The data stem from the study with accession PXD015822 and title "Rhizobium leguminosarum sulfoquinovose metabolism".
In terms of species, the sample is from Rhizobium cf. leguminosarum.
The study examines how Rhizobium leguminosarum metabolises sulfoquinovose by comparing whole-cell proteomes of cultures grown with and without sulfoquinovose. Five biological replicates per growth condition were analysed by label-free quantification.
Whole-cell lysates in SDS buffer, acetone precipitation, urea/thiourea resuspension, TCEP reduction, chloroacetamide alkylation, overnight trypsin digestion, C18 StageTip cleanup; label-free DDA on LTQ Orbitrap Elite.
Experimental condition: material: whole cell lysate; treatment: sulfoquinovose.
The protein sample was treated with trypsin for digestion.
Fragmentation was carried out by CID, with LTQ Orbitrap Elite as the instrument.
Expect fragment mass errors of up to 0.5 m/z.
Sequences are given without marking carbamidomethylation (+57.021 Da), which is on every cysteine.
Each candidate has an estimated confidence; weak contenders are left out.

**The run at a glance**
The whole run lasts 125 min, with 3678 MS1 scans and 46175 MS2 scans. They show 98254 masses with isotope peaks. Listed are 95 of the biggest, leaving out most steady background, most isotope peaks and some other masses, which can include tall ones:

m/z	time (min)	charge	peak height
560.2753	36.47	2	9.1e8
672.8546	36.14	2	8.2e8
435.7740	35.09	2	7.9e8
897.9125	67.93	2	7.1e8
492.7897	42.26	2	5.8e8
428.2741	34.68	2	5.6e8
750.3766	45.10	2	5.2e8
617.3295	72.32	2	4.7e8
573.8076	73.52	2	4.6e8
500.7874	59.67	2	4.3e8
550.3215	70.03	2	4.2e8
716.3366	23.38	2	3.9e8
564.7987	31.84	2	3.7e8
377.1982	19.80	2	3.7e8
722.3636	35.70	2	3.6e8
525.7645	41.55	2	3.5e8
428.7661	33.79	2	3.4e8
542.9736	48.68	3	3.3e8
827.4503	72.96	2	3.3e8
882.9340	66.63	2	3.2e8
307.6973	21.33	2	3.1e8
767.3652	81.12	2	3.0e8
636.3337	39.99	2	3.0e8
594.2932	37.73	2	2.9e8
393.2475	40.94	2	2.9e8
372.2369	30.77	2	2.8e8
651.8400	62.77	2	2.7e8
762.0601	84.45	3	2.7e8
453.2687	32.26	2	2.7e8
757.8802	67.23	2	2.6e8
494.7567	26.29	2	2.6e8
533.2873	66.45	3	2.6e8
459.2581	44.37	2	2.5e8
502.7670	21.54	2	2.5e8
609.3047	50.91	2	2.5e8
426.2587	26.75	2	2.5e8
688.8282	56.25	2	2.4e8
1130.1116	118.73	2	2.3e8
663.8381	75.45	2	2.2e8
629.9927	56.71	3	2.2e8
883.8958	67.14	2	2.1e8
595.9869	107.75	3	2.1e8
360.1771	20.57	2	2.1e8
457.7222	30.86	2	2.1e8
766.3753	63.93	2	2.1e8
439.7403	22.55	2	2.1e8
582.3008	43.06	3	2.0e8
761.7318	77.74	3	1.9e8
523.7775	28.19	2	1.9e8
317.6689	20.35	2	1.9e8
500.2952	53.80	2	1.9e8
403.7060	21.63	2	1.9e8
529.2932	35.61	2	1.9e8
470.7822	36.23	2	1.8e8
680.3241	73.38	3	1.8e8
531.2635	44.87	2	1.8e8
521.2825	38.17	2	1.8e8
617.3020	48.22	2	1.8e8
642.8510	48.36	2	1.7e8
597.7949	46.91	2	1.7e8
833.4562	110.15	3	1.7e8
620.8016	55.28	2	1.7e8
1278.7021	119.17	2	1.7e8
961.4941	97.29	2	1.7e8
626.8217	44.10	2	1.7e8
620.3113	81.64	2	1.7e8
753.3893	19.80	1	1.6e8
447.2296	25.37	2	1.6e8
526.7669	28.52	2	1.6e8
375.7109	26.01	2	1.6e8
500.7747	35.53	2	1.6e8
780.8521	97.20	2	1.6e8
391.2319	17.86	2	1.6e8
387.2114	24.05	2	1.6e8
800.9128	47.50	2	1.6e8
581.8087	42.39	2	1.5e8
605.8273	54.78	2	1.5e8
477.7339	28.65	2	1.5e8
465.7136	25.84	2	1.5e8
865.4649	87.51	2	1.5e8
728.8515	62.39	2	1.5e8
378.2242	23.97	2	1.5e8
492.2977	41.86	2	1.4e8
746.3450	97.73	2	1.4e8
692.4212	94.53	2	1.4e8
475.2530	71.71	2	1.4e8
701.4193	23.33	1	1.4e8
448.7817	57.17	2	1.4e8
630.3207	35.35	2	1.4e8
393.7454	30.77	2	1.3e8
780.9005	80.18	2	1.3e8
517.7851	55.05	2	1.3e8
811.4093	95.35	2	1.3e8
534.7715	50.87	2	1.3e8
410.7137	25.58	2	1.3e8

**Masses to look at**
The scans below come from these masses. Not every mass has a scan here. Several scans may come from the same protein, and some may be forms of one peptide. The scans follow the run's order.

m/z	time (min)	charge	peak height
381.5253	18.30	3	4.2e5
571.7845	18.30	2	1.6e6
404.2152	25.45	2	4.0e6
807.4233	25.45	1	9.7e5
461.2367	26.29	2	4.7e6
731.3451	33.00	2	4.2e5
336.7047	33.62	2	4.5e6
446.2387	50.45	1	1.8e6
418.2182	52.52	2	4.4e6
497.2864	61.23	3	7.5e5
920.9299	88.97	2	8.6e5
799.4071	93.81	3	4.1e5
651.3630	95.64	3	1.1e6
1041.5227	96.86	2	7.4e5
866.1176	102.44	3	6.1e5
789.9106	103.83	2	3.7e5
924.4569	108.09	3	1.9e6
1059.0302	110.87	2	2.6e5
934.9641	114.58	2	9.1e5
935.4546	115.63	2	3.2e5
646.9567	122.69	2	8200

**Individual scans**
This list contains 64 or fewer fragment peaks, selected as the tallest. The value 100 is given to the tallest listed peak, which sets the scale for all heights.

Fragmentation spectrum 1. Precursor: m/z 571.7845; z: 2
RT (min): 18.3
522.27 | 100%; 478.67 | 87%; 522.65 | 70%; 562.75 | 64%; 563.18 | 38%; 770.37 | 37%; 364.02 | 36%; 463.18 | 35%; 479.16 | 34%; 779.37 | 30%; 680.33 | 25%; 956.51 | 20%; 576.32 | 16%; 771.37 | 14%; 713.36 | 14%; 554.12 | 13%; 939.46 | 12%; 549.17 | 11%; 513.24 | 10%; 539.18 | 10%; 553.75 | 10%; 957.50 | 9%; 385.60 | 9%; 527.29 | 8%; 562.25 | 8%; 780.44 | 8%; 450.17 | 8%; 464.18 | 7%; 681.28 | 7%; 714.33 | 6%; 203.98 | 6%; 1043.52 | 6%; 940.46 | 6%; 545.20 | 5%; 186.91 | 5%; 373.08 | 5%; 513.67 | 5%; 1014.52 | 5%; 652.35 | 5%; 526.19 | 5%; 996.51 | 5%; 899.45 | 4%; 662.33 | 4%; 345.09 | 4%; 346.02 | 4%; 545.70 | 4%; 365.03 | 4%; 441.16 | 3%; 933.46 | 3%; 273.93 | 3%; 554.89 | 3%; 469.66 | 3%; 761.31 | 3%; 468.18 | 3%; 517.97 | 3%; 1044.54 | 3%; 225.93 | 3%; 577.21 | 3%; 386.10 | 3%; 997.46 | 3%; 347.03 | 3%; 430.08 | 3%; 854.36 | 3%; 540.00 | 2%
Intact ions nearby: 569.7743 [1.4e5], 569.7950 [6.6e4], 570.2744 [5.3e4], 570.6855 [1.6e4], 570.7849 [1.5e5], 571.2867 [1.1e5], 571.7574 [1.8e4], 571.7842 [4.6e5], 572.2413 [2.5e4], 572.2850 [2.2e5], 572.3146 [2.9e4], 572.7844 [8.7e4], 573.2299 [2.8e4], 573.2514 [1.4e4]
Annotation: 522.27 (y10++) | 478.67 (y9++) | 562.75 (prec-H2O++) | 770.37 (y7) | 364.02 (y3) | 463.18 (y4) | 779.37 (b8) | 680.33 (b7) | 956.51 (y9) | 576.32 (y5) | 771.37 (y7 iso1) | 713.36 (y6) | 939.46 (b9) | 549.17 (b6-H2O) | 513.24 (y10-H2O++) | 957.50 (y9 iso1) | 385.60 (y7++) | 780.44 (b8 iso1) | 450.17 (y8++) | 464.18 (y4 iso1) | 681.28 (b7 iso1) | 714.33 (y6 iso1) | 203.98 (y2) | 1043.52 (y10) | 940.46 (b9 iso1) | 373.08 (b4) | 652.35 (a7) | 996.51 (b10) | 899.45 (y8) | 662.33 (b7-H2O) | 345.09 (a4) | 365.03 (y3 iso1) | 761.31 (b8-H2O) | 1044.54 (y10 iso1) | 577.21 (y5 iso1) | 997.46 (b10 iso1) | 430.08 (b5)
Candidate: VSGEGHIVCGK
Probability correct: 99%
Protein: L-threonine 3-dehydrogenase (tdh, A0ABR6G2U9, Rhizobium laguerreae)

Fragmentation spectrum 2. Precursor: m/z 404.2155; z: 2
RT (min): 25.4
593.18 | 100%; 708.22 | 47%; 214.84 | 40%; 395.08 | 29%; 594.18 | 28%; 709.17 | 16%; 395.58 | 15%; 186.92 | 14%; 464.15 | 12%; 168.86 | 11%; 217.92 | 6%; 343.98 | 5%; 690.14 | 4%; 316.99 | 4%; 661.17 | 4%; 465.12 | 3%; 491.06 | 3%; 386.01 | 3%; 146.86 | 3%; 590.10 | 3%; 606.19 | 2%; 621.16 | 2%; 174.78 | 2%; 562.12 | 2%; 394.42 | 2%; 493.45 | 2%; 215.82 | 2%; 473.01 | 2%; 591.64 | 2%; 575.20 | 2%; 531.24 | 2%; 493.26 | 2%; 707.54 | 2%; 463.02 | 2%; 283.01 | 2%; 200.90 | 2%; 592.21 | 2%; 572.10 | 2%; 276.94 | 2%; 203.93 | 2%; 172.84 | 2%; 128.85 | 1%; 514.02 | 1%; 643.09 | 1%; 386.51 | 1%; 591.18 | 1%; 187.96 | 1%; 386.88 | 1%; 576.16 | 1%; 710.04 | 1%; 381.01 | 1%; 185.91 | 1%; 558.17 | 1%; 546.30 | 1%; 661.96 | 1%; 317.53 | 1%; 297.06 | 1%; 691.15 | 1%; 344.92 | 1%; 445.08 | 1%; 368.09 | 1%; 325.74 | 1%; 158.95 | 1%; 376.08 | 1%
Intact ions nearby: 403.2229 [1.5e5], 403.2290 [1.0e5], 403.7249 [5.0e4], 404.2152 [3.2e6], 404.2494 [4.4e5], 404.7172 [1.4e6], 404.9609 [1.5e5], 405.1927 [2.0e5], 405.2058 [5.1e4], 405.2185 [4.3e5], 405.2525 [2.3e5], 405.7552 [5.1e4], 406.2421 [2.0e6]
Annotation: 593.18 (y5) | 708.22 (y6) | 214.84 (b2) | 395.08 (prec-H2O++) | 594.18 (y5 iso1) | 709.17 (y6 iso1) | 186.92 (a2) | 464.15 (y4) | 217.92 (y2) | 343.98 (b3) | 690.14 (y6-H2O) | 316.99 (y3) | 661.17 (b6) | 465.12 (y4 iso1) | 491.06 (b4) | 146.86 (y1) | 590.10 (b5) | 562.12 (a5) | 473.01 (b4-H2O)
Candidate: VDEFVAK
Probability correct: 99%
Protein: Multiple sugar transport system substrate-binding protein (GGE66_002275, A0A7X0DSD9, Rhizobium leguminosarum)

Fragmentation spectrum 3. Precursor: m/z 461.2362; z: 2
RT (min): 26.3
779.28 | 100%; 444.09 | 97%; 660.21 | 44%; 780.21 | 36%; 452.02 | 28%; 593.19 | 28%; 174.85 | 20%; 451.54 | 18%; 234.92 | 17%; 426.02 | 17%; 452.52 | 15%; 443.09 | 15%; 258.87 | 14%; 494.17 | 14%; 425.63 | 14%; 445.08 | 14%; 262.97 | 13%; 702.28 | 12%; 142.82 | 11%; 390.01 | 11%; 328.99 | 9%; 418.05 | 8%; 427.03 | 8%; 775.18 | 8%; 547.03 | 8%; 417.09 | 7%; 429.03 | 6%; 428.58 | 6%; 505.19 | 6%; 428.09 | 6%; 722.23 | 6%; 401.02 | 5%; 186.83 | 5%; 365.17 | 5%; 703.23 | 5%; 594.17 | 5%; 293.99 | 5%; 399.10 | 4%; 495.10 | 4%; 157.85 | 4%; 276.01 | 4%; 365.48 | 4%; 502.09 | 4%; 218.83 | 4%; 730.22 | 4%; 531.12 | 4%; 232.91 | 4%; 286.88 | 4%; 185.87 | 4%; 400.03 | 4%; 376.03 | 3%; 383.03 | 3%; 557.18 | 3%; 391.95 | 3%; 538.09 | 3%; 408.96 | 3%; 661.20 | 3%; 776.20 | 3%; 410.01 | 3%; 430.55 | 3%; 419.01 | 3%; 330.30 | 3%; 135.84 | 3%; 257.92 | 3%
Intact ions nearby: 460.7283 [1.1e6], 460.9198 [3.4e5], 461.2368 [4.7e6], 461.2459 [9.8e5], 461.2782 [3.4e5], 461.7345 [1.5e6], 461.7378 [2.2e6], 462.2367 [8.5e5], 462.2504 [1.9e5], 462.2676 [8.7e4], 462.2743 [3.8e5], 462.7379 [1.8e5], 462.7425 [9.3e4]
Annotation: 779.28 (y7) | 780.21 (y7 iso1) | 452.02 (prec-H2O++) | 593.19 (y5) | 494.17 (y4) | 425.63 (y8++) | 142.82 (b2) | 390.01 (y7++) | 328.99 (b4) | 775.18 (b8) | 428.09 (b5) | 722.23 (y6) | 365.17 (y3) | 594.17 (y5 iso1) | 293.99 (y2) | 495.10 (y4 iso1) | 276.01 (y2-H2O) | 557.18 (b6) | 776.20 (b8 iso1)
Candidate: AAGEVEAFK
Probability correct: 99%
Protein: Multiple sugar transport system substrate-binding protein (GGE66_002275, A0A7X0DSD9, Rhizobium leguminosarum)

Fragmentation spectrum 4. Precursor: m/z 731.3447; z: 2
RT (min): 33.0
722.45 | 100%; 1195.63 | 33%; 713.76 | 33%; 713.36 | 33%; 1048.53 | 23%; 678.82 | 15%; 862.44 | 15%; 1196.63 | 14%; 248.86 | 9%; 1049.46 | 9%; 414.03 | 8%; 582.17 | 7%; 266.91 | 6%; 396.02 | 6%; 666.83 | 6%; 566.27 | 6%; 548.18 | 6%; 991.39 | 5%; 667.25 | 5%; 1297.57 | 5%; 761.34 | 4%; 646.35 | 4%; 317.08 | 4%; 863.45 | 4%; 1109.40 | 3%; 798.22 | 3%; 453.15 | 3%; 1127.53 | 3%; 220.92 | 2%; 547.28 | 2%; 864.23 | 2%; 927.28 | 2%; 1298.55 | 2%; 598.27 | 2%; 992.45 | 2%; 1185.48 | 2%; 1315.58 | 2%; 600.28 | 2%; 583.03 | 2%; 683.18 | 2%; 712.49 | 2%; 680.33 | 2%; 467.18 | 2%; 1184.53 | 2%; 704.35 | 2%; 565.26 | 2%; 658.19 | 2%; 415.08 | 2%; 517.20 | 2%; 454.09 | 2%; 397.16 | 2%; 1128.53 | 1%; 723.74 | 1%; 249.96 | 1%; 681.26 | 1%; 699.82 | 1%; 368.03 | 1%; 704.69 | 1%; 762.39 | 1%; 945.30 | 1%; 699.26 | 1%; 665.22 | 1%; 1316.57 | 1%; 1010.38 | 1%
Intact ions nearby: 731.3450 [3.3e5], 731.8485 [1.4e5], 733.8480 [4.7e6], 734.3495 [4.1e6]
Annotation: 722.45 (prec-H2O++) | 1195.63 (y11) | 1048.53 (y10) | 862.44 (y8) | 1196.63 (y11 iso1) | 248.86 (b2-H2O) | 1049.46 (y10 iso1) | 414.03 (b3) | 582.17 (b5-H2O) | 266.91 (b2) | 396.02 (b3-H2O) | 666.83 (y12++) | 991.39 (y9) | 1297.57 (b12-H2O) | 761.34 (y7) | 646.35 (y6) | 317.08 (y3) | 863.45 (y8 iso1) | 798.22 (b7-H2O) | 453.15 (b4-H2O) | 1127.53 (b10-H2O) | 927.28 (b8-H2O) | 1298.55 (b12-H2O iso1) | 598.27 (y11++) | 992.45 (y9 iso1) | 583.03 (b5-H2O iso1) | 415.08 (b3 iso1) | 397.16 (b3-H2O iso1) | 1128.53 (b10-H2O iso1) | 762.39 (y7 iso1)
Candidate: EHFGETDETVGLK
Probability correct: 99%
Protein: Triosephosphate isomerase (A4U53_16135, A0A179BX44, Rhizobium leguminosarum)

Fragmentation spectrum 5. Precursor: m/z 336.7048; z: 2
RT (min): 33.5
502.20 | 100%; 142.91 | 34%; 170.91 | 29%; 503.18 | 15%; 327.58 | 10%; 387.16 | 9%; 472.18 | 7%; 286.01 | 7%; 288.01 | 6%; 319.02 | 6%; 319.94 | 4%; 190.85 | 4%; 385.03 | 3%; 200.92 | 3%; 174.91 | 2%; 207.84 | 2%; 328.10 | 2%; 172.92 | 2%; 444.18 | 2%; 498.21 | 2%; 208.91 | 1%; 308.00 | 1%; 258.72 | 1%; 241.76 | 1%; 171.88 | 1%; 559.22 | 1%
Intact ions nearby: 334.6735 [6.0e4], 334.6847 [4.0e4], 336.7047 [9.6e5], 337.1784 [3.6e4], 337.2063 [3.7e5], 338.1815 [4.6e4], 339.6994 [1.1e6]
Annotation: nothing assigned
Candidate: none found

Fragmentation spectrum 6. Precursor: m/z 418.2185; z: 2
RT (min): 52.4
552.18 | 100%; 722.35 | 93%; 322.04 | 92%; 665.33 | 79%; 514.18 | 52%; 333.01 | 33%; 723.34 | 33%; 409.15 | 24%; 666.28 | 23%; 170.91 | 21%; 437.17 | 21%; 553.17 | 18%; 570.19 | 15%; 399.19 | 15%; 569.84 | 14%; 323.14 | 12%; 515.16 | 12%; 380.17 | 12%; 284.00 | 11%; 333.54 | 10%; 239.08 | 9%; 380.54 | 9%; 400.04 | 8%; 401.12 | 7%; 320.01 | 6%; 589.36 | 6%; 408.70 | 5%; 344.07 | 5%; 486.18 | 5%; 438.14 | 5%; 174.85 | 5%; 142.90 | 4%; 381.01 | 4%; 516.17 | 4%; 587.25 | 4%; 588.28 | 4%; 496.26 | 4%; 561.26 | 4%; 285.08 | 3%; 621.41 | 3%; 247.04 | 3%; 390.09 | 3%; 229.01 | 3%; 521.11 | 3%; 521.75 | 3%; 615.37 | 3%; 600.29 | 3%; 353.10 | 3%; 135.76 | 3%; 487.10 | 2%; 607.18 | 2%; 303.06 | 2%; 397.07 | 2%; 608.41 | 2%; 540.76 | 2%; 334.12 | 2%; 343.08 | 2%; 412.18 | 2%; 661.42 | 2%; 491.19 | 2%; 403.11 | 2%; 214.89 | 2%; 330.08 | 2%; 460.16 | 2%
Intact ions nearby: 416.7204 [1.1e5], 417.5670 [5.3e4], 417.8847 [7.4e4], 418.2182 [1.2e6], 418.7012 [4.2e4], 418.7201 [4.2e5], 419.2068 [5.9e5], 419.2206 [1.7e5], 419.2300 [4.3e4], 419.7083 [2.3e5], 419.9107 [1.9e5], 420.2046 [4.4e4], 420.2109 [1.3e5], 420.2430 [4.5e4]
Annotation: 552.18 (y4) | 722.35 (y6) | 322.04 (y2) | 665.33 (y5) | 514.18 (b5) | 333.01 (y5++) | 723.34 (y6 iso1) | 409.15 (prec-H2O++) | 666.28 (y5 iso1) | 170.91 (b2) | 437.17 (y3) | 553.17 (y4 iso1) | 399.19 (b4) | 515.16 (b5 iso1) | 284.00 (b3) | 438.14 (y3 iso1) | 496.26 (b5-H2O)
Candidate: IGIDDFR
Probability correct: 99%
Protein: L-threonine 3-dehydrogenase (tdh, A0ABR6G2U9, Rhizobium laguerreae)

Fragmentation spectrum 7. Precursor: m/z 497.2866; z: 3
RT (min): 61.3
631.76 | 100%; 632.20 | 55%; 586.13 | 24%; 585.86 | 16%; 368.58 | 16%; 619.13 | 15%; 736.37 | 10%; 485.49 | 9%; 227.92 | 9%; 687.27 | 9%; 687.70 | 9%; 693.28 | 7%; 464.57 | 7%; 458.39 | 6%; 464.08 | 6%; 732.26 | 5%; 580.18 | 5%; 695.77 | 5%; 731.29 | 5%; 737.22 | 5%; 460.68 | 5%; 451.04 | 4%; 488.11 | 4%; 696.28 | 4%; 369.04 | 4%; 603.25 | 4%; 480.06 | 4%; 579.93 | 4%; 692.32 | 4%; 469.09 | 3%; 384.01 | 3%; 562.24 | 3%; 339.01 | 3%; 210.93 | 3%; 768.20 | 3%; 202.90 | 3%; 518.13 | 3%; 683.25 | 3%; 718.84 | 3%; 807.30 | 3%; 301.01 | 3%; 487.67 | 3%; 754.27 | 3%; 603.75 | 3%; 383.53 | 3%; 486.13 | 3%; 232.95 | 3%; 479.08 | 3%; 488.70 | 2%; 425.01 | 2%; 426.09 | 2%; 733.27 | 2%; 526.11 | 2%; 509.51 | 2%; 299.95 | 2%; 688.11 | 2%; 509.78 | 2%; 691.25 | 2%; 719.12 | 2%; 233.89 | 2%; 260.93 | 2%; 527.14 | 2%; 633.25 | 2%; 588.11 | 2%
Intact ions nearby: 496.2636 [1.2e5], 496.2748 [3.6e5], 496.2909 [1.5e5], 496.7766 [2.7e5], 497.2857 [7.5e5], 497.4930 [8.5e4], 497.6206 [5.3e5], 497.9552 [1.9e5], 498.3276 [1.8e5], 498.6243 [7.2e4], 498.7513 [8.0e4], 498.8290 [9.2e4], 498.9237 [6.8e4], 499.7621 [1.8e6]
Annotation: 631.76 (y12++) | 368.58 (y6++ or b8-H2O++) | 736.37 (y6) | 687.27 (y13-H2O++ or y13-NH3++) | 737.22 (y6 iso1)
Candidate: VQGGLDLAPIITHR
Probability correct: 99%
Protein: L-threonine 3-dehydrogenase (tdh, A0ABR6G2U9, Rhizobium laguerreae)

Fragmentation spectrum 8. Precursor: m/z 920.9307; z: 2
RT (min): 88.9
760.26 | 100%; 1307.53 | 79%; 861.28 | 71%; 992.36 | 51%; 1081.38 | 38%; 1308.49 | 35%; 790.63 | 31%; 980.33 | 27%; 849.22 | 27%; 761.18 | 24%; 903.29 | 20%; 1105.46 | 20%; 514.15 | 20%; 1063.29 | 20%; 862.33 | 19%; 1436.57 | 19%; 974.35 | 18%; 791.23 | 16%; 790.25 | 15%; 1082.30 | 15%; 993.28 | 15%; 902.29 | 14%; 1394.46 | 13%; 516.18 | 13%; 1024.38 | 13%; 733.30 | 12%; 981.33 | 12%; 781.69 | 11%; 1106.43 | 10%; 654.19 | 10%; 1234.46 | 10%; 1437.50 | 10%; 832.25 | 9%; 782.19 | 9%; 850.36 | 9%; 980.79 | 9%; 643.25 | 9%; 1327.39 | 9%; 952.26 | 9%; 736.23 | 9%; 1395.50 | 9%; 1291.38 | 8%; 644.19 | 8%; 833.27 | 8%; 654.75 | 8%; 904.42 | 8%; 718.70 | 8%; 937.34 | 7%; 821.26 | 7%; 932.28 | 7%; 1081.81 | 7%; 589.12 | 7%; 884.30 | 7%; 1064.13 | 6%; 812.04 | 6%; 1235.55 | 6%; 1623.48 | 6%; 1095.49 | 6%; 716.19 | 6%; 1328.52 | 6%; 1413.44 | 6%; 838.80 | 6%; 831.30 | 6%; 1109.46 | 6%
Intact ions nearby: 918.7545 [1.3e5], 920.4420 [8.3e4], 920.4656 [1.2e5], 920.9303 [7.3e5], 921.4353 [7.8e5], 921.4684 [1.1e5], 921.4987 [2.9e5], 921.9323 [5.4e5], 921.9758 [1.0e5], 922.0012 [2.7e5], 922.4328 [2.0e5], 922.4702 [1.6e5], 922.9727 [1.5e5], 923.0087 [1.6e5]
Annotation: 760.26 (y8) | 861.28 (y9) | 992.36 (y10) | 1081.38 (b8) | 790.63 (y14++) | 980.33 (b7) | 849.22 (b6) | 761.18 (y8 iso1) | 1105.46 (y11) | 1063.29 (b8-H2O) | 862.33 (y9 iso1) | 974.35 (y10-H2O) | 993.28 (y10 iso1) | 1394.46 (y13 or b11) | 1106.43 (y11 iso1) | 1234.46 (y12) | 832.25 (b6-NH3) | 850.36 (b6 iso1) | 952.26 (a7) | 736.23 (b5) | 821.26 (a6) | 589.12 (b4-H2O) | 1064.13 (b8-H2O iso1) | 1235.55 (y12 iso1) | 1623.48 (b14) | 831.30 (b6-H2O)
Candidate: FIWCELMTPDTSAAAK
Probability correct: 99%
Protein: Glyoxalase (A4A59_11860, A0A154IQ22, Rhizobium leguminosarum)

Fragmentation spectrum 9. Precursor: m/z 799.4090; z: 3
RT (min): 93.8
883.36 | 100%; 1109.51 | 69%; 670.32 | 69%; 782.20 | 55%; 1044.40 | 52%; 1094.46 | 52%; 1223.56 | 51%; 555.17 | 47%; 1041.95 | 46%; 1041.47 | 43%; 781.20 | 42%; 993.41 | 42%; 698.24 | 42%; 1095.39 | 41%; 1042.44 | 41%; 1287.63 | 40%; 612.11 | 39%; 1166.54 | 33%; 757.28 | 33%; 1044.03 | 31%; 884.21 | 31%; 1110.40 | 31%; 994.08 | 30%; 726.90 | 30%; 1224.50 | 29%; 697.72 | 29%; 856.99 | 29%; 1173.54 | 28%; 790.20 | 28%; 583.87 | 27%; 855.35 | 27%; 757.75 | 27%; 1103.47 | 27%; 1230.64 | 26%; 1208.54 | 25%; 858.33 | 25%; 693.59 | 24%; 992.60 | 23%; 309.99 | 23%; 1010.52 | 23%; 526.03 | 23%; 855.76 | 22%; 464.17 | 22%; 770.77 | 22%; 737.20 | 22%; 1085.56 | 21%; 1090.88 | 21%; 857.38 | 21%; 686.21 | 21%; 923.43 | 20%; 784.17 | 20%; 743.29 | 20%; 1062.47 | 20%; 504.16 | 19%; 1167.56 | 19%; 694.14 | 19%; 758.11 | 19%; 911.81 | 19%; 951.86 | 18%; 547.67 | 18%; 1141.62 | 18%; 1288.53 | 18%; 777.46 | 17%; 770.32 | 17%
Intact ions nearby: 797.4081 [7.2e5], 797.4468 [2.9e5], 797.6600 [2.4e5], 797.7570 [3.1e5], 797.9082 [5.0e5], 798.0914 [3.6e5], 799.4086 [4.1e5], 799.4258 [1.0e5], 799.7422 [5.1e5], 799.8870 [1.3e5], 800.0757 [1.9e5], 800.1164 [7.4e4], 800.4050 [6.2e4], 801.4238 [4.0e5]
Annotation: 883.36 (y7) | 1109.51 (y9) | 1044.40 (b19++) | 1223.56 (y11) | 1041.95 (y19++) | 1287.63 (b12) | 612.11 (y11++) | 1166.54 (y10) | 757.28 (b14++) | 884.21 (y7 iso1) | 1110.40 (y9 iso1) | 1224.50 (y11 iso1) | 1173.54 (b10) | 583.87 (y10++) | 1230.64 (b11) | 1010.52 (b9) | 923.43 (b8) | 1167.56 (y10 iso1) | 694.14 (y12++) | 1288.53 (b12 iso1)
Candidate: WKPLIDGISYGGPEPLFTDYK
Probability correct: 99%
Protein: Multiple sugar transport system substrate-binding protein (GGE66_002275, A0A7X0DSD9, Rhizobium leguminosarum)

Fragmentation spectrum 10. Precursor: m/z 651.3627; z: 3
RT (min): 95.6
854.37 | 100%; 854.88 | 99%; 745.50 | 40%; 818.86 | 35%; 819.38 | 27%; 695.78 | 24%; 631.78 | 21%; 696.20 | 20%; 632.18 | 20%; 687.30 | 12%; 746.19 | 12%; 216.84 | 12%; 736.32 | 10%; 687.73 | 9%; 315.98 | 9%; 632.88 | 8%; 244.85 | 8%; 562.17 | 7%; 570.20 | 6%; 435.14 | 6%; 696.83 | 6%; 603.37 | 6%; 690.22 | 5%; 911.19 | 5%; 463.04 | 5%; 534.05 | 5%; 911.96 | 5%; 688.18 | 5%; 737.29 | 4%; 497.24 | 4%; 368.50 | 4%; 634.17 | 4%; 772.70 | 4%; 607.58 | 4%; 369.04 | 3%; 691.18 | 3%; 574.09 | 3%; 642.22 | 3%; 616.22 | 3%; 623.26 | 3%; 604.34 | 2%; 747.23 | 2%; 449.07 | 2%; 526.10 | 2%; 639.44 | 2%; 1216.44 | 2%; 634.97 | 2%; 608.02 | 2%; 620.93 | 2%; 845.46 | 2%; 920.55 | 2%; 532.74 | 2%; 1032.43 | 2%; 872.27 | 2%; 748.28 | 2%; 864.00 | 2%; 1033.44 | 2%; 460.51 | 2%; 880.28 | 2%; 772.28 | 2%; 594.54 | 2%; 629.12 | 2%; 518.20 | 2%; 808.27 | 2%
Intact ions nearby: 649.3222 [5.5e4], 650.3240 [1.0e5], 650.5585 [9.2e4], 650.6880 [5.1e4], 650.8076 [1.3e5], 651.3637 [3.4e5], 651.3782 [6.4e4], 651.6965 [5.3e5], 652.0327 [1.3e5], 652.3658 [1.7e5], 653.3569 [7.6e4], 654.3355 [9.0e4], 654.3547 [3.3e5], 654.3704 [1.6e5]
Annotation: 854.37 (y16++) | 745.50 (y14++) | 818.86 (y15++) | 695.78 (y13++) | 631.78 (y12++) | 736.32 (y6) | 687.73 (y13-NH3++) | 315.98 (b3) | 244.85 (b2) | 562.17 (b5) | 435.14 (a4) | 603.37 (y11++) | 690.22 (b6) | 463.04 (b4) | 737.29 (y6 iso1) | 691.18 (b6 iso1) | 526.10 (y4) | 1216.44 (b12) | 1032.43 (b10)
Candidate: MIAFVQGGLDLAPIITHR
Probability correct: 99%
Protein: L-threonine 3-dehydrogenase (tdh, A0ABR6G2U9, Rhizobium laguerreae)

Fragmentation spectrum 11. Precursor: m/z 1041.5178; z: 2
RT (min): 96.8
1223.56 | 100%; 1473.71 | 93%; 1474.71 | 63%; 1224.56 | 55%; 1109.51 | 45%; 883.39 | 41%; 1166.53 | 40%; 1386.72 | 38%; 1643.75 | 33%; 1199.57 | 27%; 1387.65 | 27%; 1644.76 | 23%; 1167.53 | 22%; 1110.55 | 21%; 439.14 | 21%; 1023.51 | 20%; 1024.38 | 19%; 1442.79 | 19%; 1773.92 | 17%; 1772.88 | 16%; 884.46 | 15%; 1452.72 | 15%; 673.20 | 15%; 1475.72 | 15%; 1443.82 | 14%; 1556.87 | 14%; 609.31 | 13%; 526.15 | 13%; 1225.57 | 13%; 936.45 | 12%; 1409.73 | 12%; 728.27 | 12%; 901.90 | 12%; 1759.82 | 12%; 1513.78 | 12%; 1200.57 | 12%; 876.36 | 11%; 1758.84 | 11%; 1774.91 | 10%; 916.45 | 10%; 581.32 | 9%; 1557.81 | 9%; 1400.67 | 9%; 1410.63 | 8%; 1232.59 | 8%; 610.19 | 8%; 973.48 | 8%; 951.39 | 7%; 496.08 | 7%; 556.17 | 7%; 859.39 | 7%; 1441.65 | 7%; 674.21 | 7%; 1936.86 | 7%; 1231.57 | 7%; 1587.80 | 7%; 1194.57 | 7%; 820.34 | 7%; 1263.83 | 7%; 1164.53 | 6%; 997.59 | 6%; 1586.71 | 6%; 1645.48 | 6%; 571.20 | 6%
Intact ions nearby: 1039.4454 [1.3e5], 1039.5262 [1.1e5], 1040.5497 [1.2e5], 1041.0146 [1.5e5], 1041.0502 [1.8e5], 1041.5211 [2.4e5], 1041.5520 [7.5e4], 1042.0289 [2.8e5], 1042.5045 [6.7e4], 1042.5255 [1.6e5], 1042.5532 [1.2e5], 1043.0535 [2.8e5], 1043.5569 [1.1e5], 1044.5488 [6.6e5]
Relative to scan 9, the neutral mass is about 314.18 Da lighter. Shared peaks include that scan's y7, y9, y10 and y11. Shifted by that mass: that scan's b8 to 609.31 (b6 here), b10 to 859.39 (b8 here), b11 to 916.45 (b9 here), b12 to 973.48 (b10 here).
Annotation: 1223.56 (y11) | 1473.71 (y13) | 1474.71 (y13 iso1) | 1224.56 (y11 iso1) | 1109.51 (y9) | 883.39 (y7) | 1166.53 (y10) | 1386.72 (y12) | 1643.75 (y15) | 1199.57 (b12) | 1387.65 (y12 iso1) | 1644.76 (y15 iso1) | 1167.53 (y10 iso1) | 1110.55 (y9 iso1) | 439.14 (b4) | 1773.92 (b17 iso1) | 1772.88 (b17) | 884.46 (y7 iso1) | 673.20 (y5) | 1556.87 (b15) | 609.31 (b6) | 526.15 (y4) | 936.45 (y17++) | 1409.73 (b14) | 728.27 (y13-H2O++) | 1759.82 (y16 iso1) | 1200.57 (b12 iso1) | 1758.84 (y16) | 916.45 (b9) | 581.32 (a6) | 1557.81 (b15 iso1) | 1410.63 (b14 iso1) | 973.48 (b10) | 859.39 (b8) | 674.21 (y5 iso1) | 1587.80 (y14 iso1) | 1586.71 (y14)
Candidate: PLIDGISYGGPEPLFTDYK
Probability correct: 90%
Protein: Multiple sugar transport system substrate-binding protein (GGE66_002275, A0A7X0DSD9, Rhizobium leguminosarum)

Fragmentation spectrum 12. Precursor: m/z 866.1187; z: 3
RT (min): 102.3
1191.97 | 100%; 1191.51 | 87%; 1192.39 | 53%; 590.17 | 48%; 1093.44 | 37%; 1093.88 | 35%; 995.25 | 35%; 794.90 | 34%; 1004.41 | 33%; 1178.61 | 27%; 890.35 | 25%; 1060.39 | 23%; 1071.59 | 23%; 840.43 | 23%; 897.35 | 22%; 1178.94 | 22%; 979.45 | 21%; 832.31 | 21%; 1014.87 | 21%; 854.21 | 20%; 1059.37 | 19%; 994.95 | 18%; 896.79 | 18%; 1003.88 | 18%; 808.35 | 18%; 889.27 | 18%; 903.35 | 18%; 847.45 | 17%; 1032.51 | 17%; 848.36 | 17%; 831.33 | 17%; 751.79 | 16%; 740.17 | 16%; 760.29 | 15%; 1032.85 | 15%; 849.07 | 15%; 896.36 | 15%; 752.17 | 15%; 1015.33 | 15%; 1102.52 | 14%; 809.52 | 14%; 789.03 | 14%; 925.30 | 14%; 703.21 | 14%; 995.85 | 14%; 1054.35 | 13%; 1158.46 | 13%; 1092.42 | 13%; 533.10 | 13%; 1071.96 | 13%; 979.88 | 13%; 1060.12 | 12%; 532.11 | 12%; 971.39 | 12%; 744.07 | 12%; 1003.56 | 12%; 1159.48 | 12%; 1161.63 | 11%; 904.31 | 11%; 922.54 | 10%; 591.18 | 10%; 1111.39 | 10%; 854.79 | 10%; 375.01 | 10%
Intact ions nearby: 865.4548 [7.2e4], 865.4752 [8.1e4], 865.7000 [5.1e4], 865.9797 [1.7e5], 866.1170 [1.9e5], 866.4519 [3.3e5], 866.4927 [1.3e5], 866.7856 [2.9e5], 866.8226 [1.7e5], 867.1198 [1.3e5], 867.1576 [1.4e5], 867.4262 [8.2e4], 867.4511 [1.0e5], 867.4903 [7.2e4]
Annotation: 1191.97 (y23++) | 590.17 (y6) | 1093.44 (y21++) | 995.25 (b19-H2O++) | 794.90 (y23+++) | 1004.41 (b19++) | 979.45 (y19++) | 832.31 (y8) | 903.35 (y9) | 847.45 (b16++) | 1032.51 (b20++) | 703.21 (y7) | 904.31 (y9 iso1) | 591.18 (y6 iso1)
Candidate: TIPVPMVVGHEFSGEIAEIGSAVTR
Probability correct: 90%
Protein: L-threonine 3-dehydrogenase (tdh, A0ABR6G2U9, Rhizobium laguerreae)

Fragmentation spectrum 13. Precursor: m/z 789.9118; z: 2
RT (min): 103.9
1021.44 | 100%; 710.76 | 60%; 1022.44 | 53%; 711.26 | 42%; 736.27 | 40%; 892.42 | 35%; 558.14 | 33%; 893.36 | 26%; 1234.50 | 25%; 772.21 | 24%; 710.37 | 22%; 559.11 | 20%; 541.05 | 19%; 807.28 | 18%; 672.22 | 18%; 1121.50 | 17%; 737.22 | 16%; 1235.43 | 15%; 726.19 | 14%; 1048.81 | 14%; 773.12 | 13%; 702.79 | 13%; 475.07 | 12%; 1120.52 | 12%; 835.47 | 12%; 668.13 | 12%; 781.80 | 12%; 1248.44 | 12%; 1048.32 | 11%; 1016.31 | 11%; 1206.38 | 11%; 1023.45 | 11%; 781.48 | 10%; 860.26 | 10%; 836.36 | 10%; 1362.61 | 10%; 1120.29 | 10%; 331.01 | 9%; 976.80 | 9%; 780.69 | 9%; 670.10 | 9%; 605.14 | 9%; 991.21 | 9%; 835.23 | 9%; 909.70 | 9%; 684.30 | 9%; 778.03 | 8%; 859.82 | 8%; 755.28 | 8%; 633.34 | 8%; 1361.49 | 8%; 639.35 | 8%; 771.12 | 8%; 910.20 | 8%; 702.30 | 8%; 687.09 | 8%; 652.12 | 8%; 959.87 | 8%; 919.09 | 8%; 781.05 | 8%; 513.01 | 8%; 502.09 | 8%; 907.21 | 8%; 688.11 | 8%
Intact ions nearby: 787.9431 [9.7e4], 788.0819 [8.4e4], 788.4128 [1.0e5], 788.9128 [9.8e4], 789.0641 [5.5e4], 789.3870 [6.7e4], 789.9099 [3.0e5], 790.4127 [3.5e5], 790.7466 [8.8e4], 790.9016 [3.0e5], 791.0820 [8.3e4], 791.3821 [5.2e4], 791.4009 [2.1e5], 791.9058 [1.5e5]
Annotation: 1021.44 (y9) | 710.76 (y12++) | 1022.44 (y9 iso1) | 892.42 (y8) | 558.14 (b5) | 893.36 (y8 iso1) | 1234.50 (y11) | 541.05 (b5-NH3) | 672.22 (y6) | 1235.43 (y11 iso1) | 726.19 (b7-H2O) | 1120.52 (y10) | 835.47 (y7) | 1248.44 (b11) | 331.01 (y3) | 780.69 (prec-H2O++) | 670.10 (b6-NH3) | 1361.49 (b12) | 687.09 (b6) | 502.09 (y9-H2O++) | 907.21 (b8)
Candidate: SAWNVEGYLDILAK
Probability correct: 99%
Protein: Triosephosphate isomerase (A4U53_16135, A0A179BX44, Rhizobium leguminosarum)

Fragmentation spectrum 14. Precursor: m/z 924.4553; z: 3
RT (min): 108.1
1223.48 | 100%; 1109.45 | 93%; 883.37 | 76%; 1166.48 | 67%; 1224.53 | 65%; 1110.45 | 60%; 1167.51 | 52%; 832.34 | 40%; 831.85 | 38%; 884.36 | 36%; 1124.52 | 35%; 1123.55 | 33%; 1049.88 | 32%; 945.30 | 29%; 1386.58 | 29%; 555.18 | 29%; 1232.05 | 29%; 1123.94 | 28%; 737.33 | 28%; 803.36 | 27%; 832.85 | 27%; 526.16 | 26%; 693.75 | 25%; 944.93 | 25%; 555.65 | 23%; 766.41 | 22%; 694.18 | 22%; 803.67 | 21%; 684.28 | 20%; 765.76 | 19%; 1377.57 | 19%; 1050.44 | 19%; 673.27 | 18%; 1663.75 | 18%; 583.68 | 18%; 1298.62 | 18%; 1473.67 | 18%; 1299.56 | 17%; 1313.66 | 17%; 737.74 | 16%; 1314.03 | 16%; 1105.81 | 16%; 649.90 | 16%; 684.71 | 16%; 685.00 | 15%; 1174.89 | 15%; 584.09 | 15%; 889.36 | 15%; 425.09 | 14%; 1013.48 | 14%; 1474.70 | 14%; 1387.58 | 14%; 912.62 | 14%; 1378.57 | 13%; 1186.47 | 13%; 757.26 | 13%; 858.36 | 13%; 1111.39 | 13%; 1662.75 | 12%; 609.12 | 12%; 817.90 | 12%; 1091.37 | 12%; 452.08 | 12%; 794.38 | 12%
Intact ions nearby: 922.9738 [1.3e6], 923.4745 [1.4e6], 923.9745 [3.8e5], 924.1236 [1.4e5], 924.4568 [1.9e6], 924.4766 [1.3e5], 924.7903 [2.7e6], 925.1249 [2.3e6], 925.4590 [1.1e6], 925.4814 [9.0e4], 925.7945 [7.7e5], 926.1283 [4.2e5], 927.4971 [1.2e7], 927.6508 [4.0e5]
Compared with scan 9, the neutral mass is about 375.14 Da heavier. Shared peaks include scan 9's y7, y9, y10, y10++, y11 and y12++. Moved by the same mass, divided by the ion's charge: scan 9's b8 to 1298.62 (b11 here), b12 to 1662.75 (b15 here), b14++ to 945.30 (b17++ here), b19++ to 1232.05 (b22++ here).
Annotation: 1223.48 (y11) | 1109.45 (y9) | 883.37 (y7) | 1166.48 (y10) | 1224.53 (y11 iso1) | 1110.45 (y9 iso1) | 1167.51 (y10 iso1) | 832.34 (b15++) | 884.36 (y7 iso1) | 1123.55 (b20++) | 1049.88 (b19++) | 945.30 (b17++) | 1386.58 (y12) | 555.18 (y9++) | 1232.05 (b22++) | 737.33 (y13++ or y20+++) | 803.36 (b14++) | 526.16 (y4) | 694.18 (y12++) | 684.28 (b12-H2O++) | 673.27 (y5) | 583.68 (y10++) | 1298.62 (b11) | 1473.67 (y13) | 1299.56 (b11 iso1) | 1105.81 (y20++) | 649.90 (b11++) | 425.09 (y3) | 1013.48 (b8) | 1474.70 (y13 iso1) | 1387.58 (y12 iso1) | 1662.75 (b15) | 794.38 (b14-H2O++ or y14++)
Candidate: DPYWKPLIDGISYGGPEPLFTDYK
Probability correct: 99%
Protein: Multiple sugar transport system substrate-binding protein (GGE66_002275, A0A7X0DSD9, Rhizobium leguminosarum)

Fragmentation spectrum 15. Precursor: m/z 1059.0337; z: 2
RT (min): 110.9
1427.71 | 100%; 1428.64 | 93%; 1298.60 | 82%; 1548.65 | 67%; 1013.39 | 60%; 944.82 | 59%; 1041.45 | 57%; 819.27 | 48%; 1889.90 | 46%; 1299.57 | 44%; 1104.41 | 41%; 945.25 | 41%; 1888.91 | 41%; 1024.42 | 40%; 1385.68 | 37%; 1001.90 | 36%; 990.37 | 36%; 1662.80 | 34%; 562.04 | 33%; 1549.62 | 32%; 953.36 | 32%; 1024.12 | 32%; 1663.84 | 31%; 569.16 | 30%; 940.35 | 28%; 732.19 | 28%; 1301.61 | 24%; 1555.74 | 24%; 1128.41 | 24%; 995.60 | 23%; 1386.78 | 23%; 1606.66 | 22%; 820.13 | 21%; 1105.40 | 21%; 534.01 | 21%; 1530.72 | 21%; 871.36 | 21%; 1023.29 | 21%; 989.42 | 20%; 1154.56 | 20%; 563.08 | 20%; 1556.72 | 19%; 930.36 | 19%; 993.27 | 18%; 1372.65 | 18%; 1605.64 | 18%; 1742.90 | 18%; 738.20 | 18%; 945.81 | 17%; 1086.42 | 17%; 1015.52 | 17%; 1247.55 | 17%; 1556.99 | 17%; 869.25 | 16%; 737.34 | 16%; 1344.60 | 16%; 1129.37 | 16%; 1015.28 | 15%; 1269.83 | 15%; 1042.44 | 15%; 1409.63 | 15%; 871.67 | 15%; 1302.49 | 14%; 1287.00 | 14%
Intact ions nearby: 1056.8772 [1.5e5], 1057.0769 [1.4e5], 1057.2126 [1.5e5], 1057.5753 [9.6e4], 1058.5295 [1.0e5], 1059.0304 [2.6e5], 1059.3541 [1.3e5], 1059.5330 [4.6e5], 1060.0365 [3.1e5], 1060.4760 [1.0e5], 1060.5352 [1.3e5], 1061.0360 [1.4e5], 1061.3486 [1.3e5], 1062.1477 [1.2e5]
Relative to scan 14, this peptide measures about 654.29 Da lighter. The peaks in common include that scan's b8, b11, b15 and b17++. Shifted by that mass: that scan's y11 to 569.16 (y6 here), y12 to 732.19 (y7 here), y13 to 819.27 (y8 here).
Annotation: 1427.71 (y14) | 1428.64 (y14 iso1) | 1298.60 (b11) | 1548.65 (b13) | 1013.39 (b8) | 944.82 (b17++) | 819.27 (y8) | 1889.90 (b17 iso1) | 1299.57 (b11 iso1) | 1104.41 (y11) | 1888.91 (b17) | 1385.68 (b12) | 1001.90 (y18++) | 1662.80 (b15) | 562.04 (b4) | 1549.62 (b13 iso1) | 953.36 (y17++) | 1663.84 (b15 iso1) | 569.16 (y6) | 732.19 (y7) | 1555.74 (y15) | 1128.41 (b9) | 1386.78 (b12 iso1) | 1606.66 (b14 iso1) | 820.13 (y8 iso1) | 1105.40 (y11 iso1) | 1530.72 (b13-H2O) | 871.36 (y16++ or b16-H2O++) | 989.42 (y10) | 1556.72 (y15 iso1) | 1605.64 (b14) | 1086.42 (y11-H2O) | 1129.37 (b9 iso1) | 1409.63 (y14-H2O)
Candidate: DPYWKPLIDGISYGGPEPL
Probability correct: 99%
Protein: Multiple sugar transport system substrate-binding protein (GGE66_002275, A0A7X0DSD9, Rhizobium leguminosarum)

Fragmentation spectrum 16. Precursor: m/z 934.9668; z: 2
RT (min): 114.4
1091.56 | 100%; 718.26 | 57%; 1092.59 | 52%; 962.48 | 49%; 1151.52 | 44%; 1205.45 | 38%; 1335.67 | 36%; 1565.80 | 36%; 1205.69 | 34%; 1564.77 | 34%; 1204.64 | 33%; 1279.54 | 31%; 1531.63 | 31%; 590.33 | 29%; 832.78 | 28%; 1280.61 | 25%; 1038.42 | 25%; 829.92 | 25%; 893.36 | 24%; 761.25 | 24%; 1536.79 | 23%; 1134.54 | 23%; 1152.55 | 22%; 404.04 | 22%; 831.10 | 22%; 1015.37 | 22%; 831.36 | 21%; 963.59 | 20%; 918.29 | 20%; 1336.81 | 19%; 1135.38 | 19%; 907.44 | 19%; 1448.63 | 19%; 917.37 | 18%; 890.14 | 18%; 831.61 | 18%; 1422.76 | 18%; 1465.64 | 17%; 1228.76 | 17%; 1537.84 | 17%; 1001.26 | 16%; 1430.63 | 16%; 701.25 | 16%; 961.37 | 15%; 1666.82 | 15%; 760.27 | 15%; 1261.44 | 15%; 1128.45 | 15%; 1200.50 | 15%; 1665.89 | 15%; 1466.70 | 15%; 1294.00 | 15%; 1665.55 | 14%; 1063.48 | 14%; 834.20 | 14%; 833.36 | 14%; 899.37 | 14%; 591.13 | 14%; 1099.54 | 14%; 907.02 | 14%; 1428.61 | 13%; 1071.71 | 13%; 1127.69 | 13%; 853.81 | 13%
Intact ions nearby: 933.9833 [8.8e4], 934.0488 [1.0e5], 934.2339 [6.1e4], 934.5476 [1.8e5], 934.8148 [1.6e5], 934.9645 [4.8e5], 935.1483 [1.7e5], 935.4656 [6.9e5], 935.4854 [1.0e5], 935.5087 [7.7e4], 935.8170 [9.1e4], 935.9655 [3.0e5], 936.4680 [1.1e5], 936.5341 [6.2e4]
Annotation: 1091.56 (y10) | 718.26 (y7) | 1092.59 (y10 iso1) | 962.48 (y9) | 1151.52 (b10) | 1335.67 (y12) | 1565.80 (b14 iso1) | 1564.77 (b14) | 1204.64 (y11) | 1279.54 (b11) | 590.33 (y6) | 1280.61 (b11 iso1) | 1038.42 (b9) | 761.25 (b7-NH3) | 1536.79 (y14) | 1134.54 (b10-NH3) | 1152.55 (b10 iso1) | 831.36 (y8) | 963.59 (y9 iso1) | 1336.81 (y12 iso1) | 1135.38 (b10-NH3 iso1) | 907.44 (b8) | 1448.63 (b13-NH3) | 1422.76 (y13) | 1465.64 (b13) | 1537.84 (y14 iso1) | 1666.82 (b15 iso1) | 760.27 (b7-H2O) | 1665.89 (b15) | 1466.70 (b13 iso1) | 591.13 (y6 iso1)
Candidate: GFQNSMIEMIQSVVTGK
Probability correct: 99%
Protein: Multiple sugar transport system substrate-binding protein (GGE66_002275, A0A7X0DSD9, Rhizobium leguminosarum)

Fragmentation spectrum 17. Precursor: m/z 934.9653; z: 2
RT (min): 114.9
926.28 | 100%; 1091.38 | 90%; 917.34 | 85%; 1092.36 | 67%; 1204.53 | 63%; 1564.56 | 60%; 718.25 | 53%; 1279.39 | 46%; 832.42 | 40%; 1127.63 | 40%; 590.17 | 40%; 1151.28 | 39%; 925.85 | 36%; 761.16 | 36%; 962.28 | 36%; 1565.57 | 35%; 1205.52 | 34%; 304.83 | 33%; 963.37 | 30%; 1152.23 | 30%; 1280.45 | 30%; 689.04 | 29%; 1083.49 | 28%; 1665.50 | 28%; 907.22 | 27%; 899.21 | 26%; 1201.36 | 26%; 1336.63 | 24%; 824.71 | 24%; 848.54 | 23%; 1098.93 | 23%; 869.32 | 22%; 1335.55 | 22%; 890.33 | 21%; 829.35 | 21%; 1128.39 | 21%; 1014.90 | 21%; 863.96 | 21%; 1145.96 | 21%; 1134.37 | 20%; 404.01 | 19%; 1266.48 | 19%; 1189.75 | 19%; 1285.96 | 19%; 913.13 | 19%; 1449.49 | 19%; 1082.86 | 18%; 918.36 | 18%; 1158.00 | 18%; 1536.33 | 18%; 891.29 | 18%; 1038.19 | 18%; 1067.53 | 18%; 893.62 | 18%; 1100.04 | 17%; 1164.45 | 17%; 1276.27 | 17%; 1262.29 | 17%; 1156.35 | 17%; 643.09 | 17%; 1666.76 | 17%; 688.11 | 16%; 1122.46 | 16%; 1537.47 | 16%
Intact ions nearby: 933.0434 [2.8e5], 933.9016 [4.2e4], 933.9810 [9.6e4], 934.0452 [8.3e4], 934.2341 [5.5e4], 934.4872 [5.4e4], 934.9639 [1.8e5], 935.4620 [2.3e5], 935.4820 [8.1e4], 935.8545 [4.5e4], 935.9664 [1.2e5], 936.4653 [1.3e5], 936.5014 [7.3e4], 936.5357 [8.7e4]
Same precursor as scan 16. Recurring here: that scan's b14, b15, y6, y7, y9, y10, y11 and y12.
Annotation: 1091.38 (y10) | 1092.36 (y10 iso1) | 1204.53 (y11) | 1564.56 (b14) | 718.25 (y7) | 1279.39 (b11) | 590.17 (y6) | 1151.28 (b10) | 925.85 (prec-H2O++) | 761.16 (b7-NH3) | 962.28 (y9) | 1565.57 (b14 iso1) | 1205.52 (y11 iso1) | 304.83 (y3 or a3) | 1152.23 (b10 iso1) | 1280.45 (b11 iso1) | 1665.50 (b15) | 907.22 (b8) | 1335.55 (y12) | 1134.37 (b10-NH3) | 404.01 (y4) | 1038.19 (b9) | 1262.29 (b11-NH3)
Candidate: GFQNSMIEMIQSVVTGK
Probability correct: 99%
Protein: Multiple sugar transport system substrate-binding protein (GGE66_002275, A0A7X0DSD9, Rhizobium leguminosarum)

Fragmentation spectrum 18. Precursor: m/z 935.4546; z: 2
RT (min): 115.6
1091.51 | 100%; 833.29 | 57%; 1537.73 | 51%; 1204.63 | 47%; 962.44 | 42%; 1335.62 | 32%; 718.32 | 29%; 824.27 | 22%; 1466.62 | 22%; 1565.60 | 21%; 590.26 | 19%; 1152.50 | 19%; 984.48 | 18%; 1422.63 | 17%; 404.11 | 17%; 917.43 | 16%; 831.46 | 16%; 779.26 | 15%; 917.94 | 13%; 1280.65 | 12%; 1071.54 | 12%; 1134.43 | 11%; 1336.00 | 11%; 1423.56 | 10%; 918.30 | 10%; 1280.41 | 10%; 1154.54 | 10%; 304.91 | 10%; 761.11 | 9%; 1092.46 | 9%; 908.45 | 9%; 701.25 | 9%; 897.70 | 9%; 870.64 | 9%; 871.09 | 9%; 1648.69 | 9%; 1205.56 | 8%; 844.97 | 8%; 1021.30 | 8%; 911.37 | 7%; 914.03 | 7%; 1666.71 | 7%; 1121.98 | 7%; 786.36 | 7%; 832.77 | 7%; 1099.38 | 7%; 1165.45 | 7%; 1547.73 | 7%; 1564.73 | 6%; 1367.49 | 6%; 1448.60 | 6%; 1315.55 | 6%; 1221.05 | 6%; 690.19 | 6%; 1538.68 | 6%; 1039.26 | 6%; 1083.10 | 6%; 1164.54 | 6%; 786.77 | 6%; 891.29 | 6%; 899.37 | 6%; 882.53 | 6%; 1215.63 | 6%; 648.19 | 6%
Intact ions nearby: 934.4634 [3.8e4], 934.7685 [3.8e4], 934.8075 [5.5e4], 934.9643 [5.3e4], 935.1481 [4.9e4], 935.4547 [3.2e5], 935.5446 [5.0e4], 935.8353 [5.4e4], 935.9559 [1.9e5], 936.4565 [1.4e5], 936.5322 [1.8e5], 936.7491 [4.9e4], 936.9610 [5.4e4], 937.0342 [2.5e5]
Against scan 16, this peptide measures about 0.98 Da heavier. The peaks in common include scan 16's y6, y7, y8, y9, y10, y11, y12 and y13.
Annotation: 1091.51 (y10) | 833.29 (y15++) | 1537.73 (y14) | 1204.63 (y11) | 962.44 (y9) | 1335.62 (y12) | 718.32 (y7) | 1466.62 (b13) | 1565.60 (b14) | 590.26 (y6) | 1152.50 (b10) | 1422.63 (y13) | 404.11 (y4) | 831.46 (y8) | 779.26 (b7) | 1134.43 (b10-H2O) | 1423.56 (y13 iso1) | 1280.41 (b11) | 1092.46 (y10 iso1) | 908.45 (b8) | 701.25 (y7-NH3) | 1648.69 (b15-H2O or y15-NH3) | 1205.56 (y11 iso1) | 1021.30 (b9-H2O) | 1666.71 (b15) | 1547.73 (b14-H2O) | 1367.49 (b12) | 1448.60 (b13-H2O) | 1538.68 (y14 iso1) | 1039.26 (b9) | 891.29 (b8-NH3) | 648.19 (b6-H2O)
Candidate: GFQN[Deamidated]SMIEMIQSVVTGK
Probability correct: 95%
Protein: Multiple sugar transport system substrate-binding protein (GGE66_002275, A0A7X0DSD9, Rhizobium leguminosarum)

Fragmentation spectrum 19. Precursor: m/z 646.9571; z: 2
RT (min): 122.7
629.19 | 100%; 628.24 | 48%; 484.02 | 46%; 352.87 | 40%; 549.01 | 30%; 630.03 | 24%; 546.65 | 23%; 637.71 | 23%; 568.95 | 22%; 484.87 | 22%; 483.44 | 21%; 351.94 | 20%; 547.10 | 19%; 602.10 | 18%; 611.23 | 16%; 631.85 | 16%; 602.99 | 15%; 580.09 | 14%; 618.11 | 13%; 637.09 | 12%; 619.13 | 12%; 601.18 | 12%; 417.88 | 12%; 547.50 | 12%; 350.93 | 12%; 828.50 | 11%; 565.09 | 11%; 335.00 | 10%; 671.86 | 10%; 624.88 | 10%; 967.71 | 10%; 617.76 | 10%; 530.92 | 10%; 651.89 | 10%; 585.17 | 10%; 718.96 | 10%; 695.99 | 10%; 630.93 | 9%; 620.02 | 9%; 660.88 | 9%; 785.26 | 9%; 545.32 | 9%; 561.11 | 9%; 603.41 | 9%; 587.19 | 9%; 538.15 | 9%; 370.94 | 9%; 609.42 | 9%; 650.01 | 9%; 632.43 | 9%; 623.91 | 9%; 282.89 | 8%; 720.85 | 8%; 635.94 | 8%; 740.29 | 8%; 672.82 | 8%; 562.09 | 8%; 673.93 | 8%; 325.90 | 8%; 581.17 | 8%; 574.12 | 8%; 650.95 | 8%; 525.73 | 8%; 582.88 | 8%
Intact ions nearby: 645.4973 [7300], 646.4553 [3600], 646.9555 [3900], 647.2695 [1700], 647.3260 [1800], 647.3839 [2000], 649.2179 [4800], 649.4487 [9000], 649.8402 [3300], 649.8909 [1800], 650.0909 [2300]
Annotation: nothing assigned
Candidate: not identified

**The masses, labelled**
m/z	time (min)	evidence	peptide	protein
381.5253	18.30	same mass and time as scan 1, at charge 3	VSGEGHIVCGK	tdh
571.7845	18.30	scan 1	VSGEGHIVCGK	tdh
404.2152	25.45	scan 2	VDEFVAK	Multiple sugar transport system substrate-binding protein (A0A7X0DSD9)
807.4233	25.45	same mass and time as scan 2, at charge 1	VDEFVAK	Multiple sugar transport system substrate-binding protein (A0A7X0DSD9)
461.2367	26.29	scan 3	AAGEVEAFK	Multiple sugar transport system substrate-binding protein (A0A7X0DSD9)
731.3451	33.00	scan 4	EHFGETDETVGLK	Triosephosphate isomerase (A0A179BX44)
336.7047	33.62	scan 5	unknown	-
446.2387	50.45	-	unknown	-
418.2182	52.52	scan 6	IGIDDFR	tdh
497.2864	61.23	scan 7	VQGGLDLAPIITHR	tdh
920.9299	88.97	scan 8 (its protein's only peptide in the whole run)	FIWCELMTPDTSAAAK	Glyoxalase (A0A154IQ22) (rests on one peptide)
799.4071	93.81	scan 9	WKPLIDGISYGGPEPLFTDYK	Multiple sugar transport system substrate-binding protein (A0A7X0DSD9)
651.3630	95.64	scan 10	MIAFVQGGLDLAPIITHR	tdh
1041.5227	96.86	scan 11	PLIDGISYGGPEPLFTDYK	Multiple sugar transport system substrate-binding protein (A0A7X0DSD9)
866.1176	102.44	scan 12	TIPVPMVVGHEFSGEIAEIGSAVTR	tdh
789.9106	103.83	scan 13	SAWNVEGYLDILAK	Triosephosphate isomerase (A0A179BX44)
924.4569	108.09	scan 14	DPYWKPLIDGISYGGPEPLFTDYK	Multiple sugar transport system substrate-binding protein (A0A7X0DSD9)
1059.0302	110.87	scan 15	DPYWKPLIDGISYGGPEPL	Multiple sugar transport system substrate-binding protein (A0A7X0DSD9)
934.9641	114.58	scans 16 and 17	GFQNSMIEMIQSVVTGK	Multiple sugar transport system substrate-binding protein (A0A7X0DSD9)
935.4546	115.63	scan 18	GFQN[Deamidated]SMIEMIQSVVTGK	Multiple sugar transport system substrate-binding protein (A0A7X0DSD9)
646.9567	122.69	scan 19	unknown	-

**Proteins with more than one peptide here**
- Scans 1, 6, 7, 10 and 12: 5 peptides of L-threonine 3-dehydrogenase (tdh, A0ABR6G2U9, Rhizobium laguerreae). These scans cover residues 58-82, 89-99 and 302-326 of its 345 residues.
- Scans 2, 3, 9, 11, 14, 15, 16, 17 and 18: 7 peptides of Multiple sugar transport system substrate-binding protein (GGE66_002275, A0A7X0DSD9, Rhizobium leguminosarum). These scans cover residues 345-392 and 402-410 of its 410 residues.
- Scans 4 and 13: 2 peptides of Triosephosphate isomerase (A4U53_16135, A0A179BX44, Rhizobium leguminosarum). These scans cover residues 104-116 and 238-251 of its 256 residues.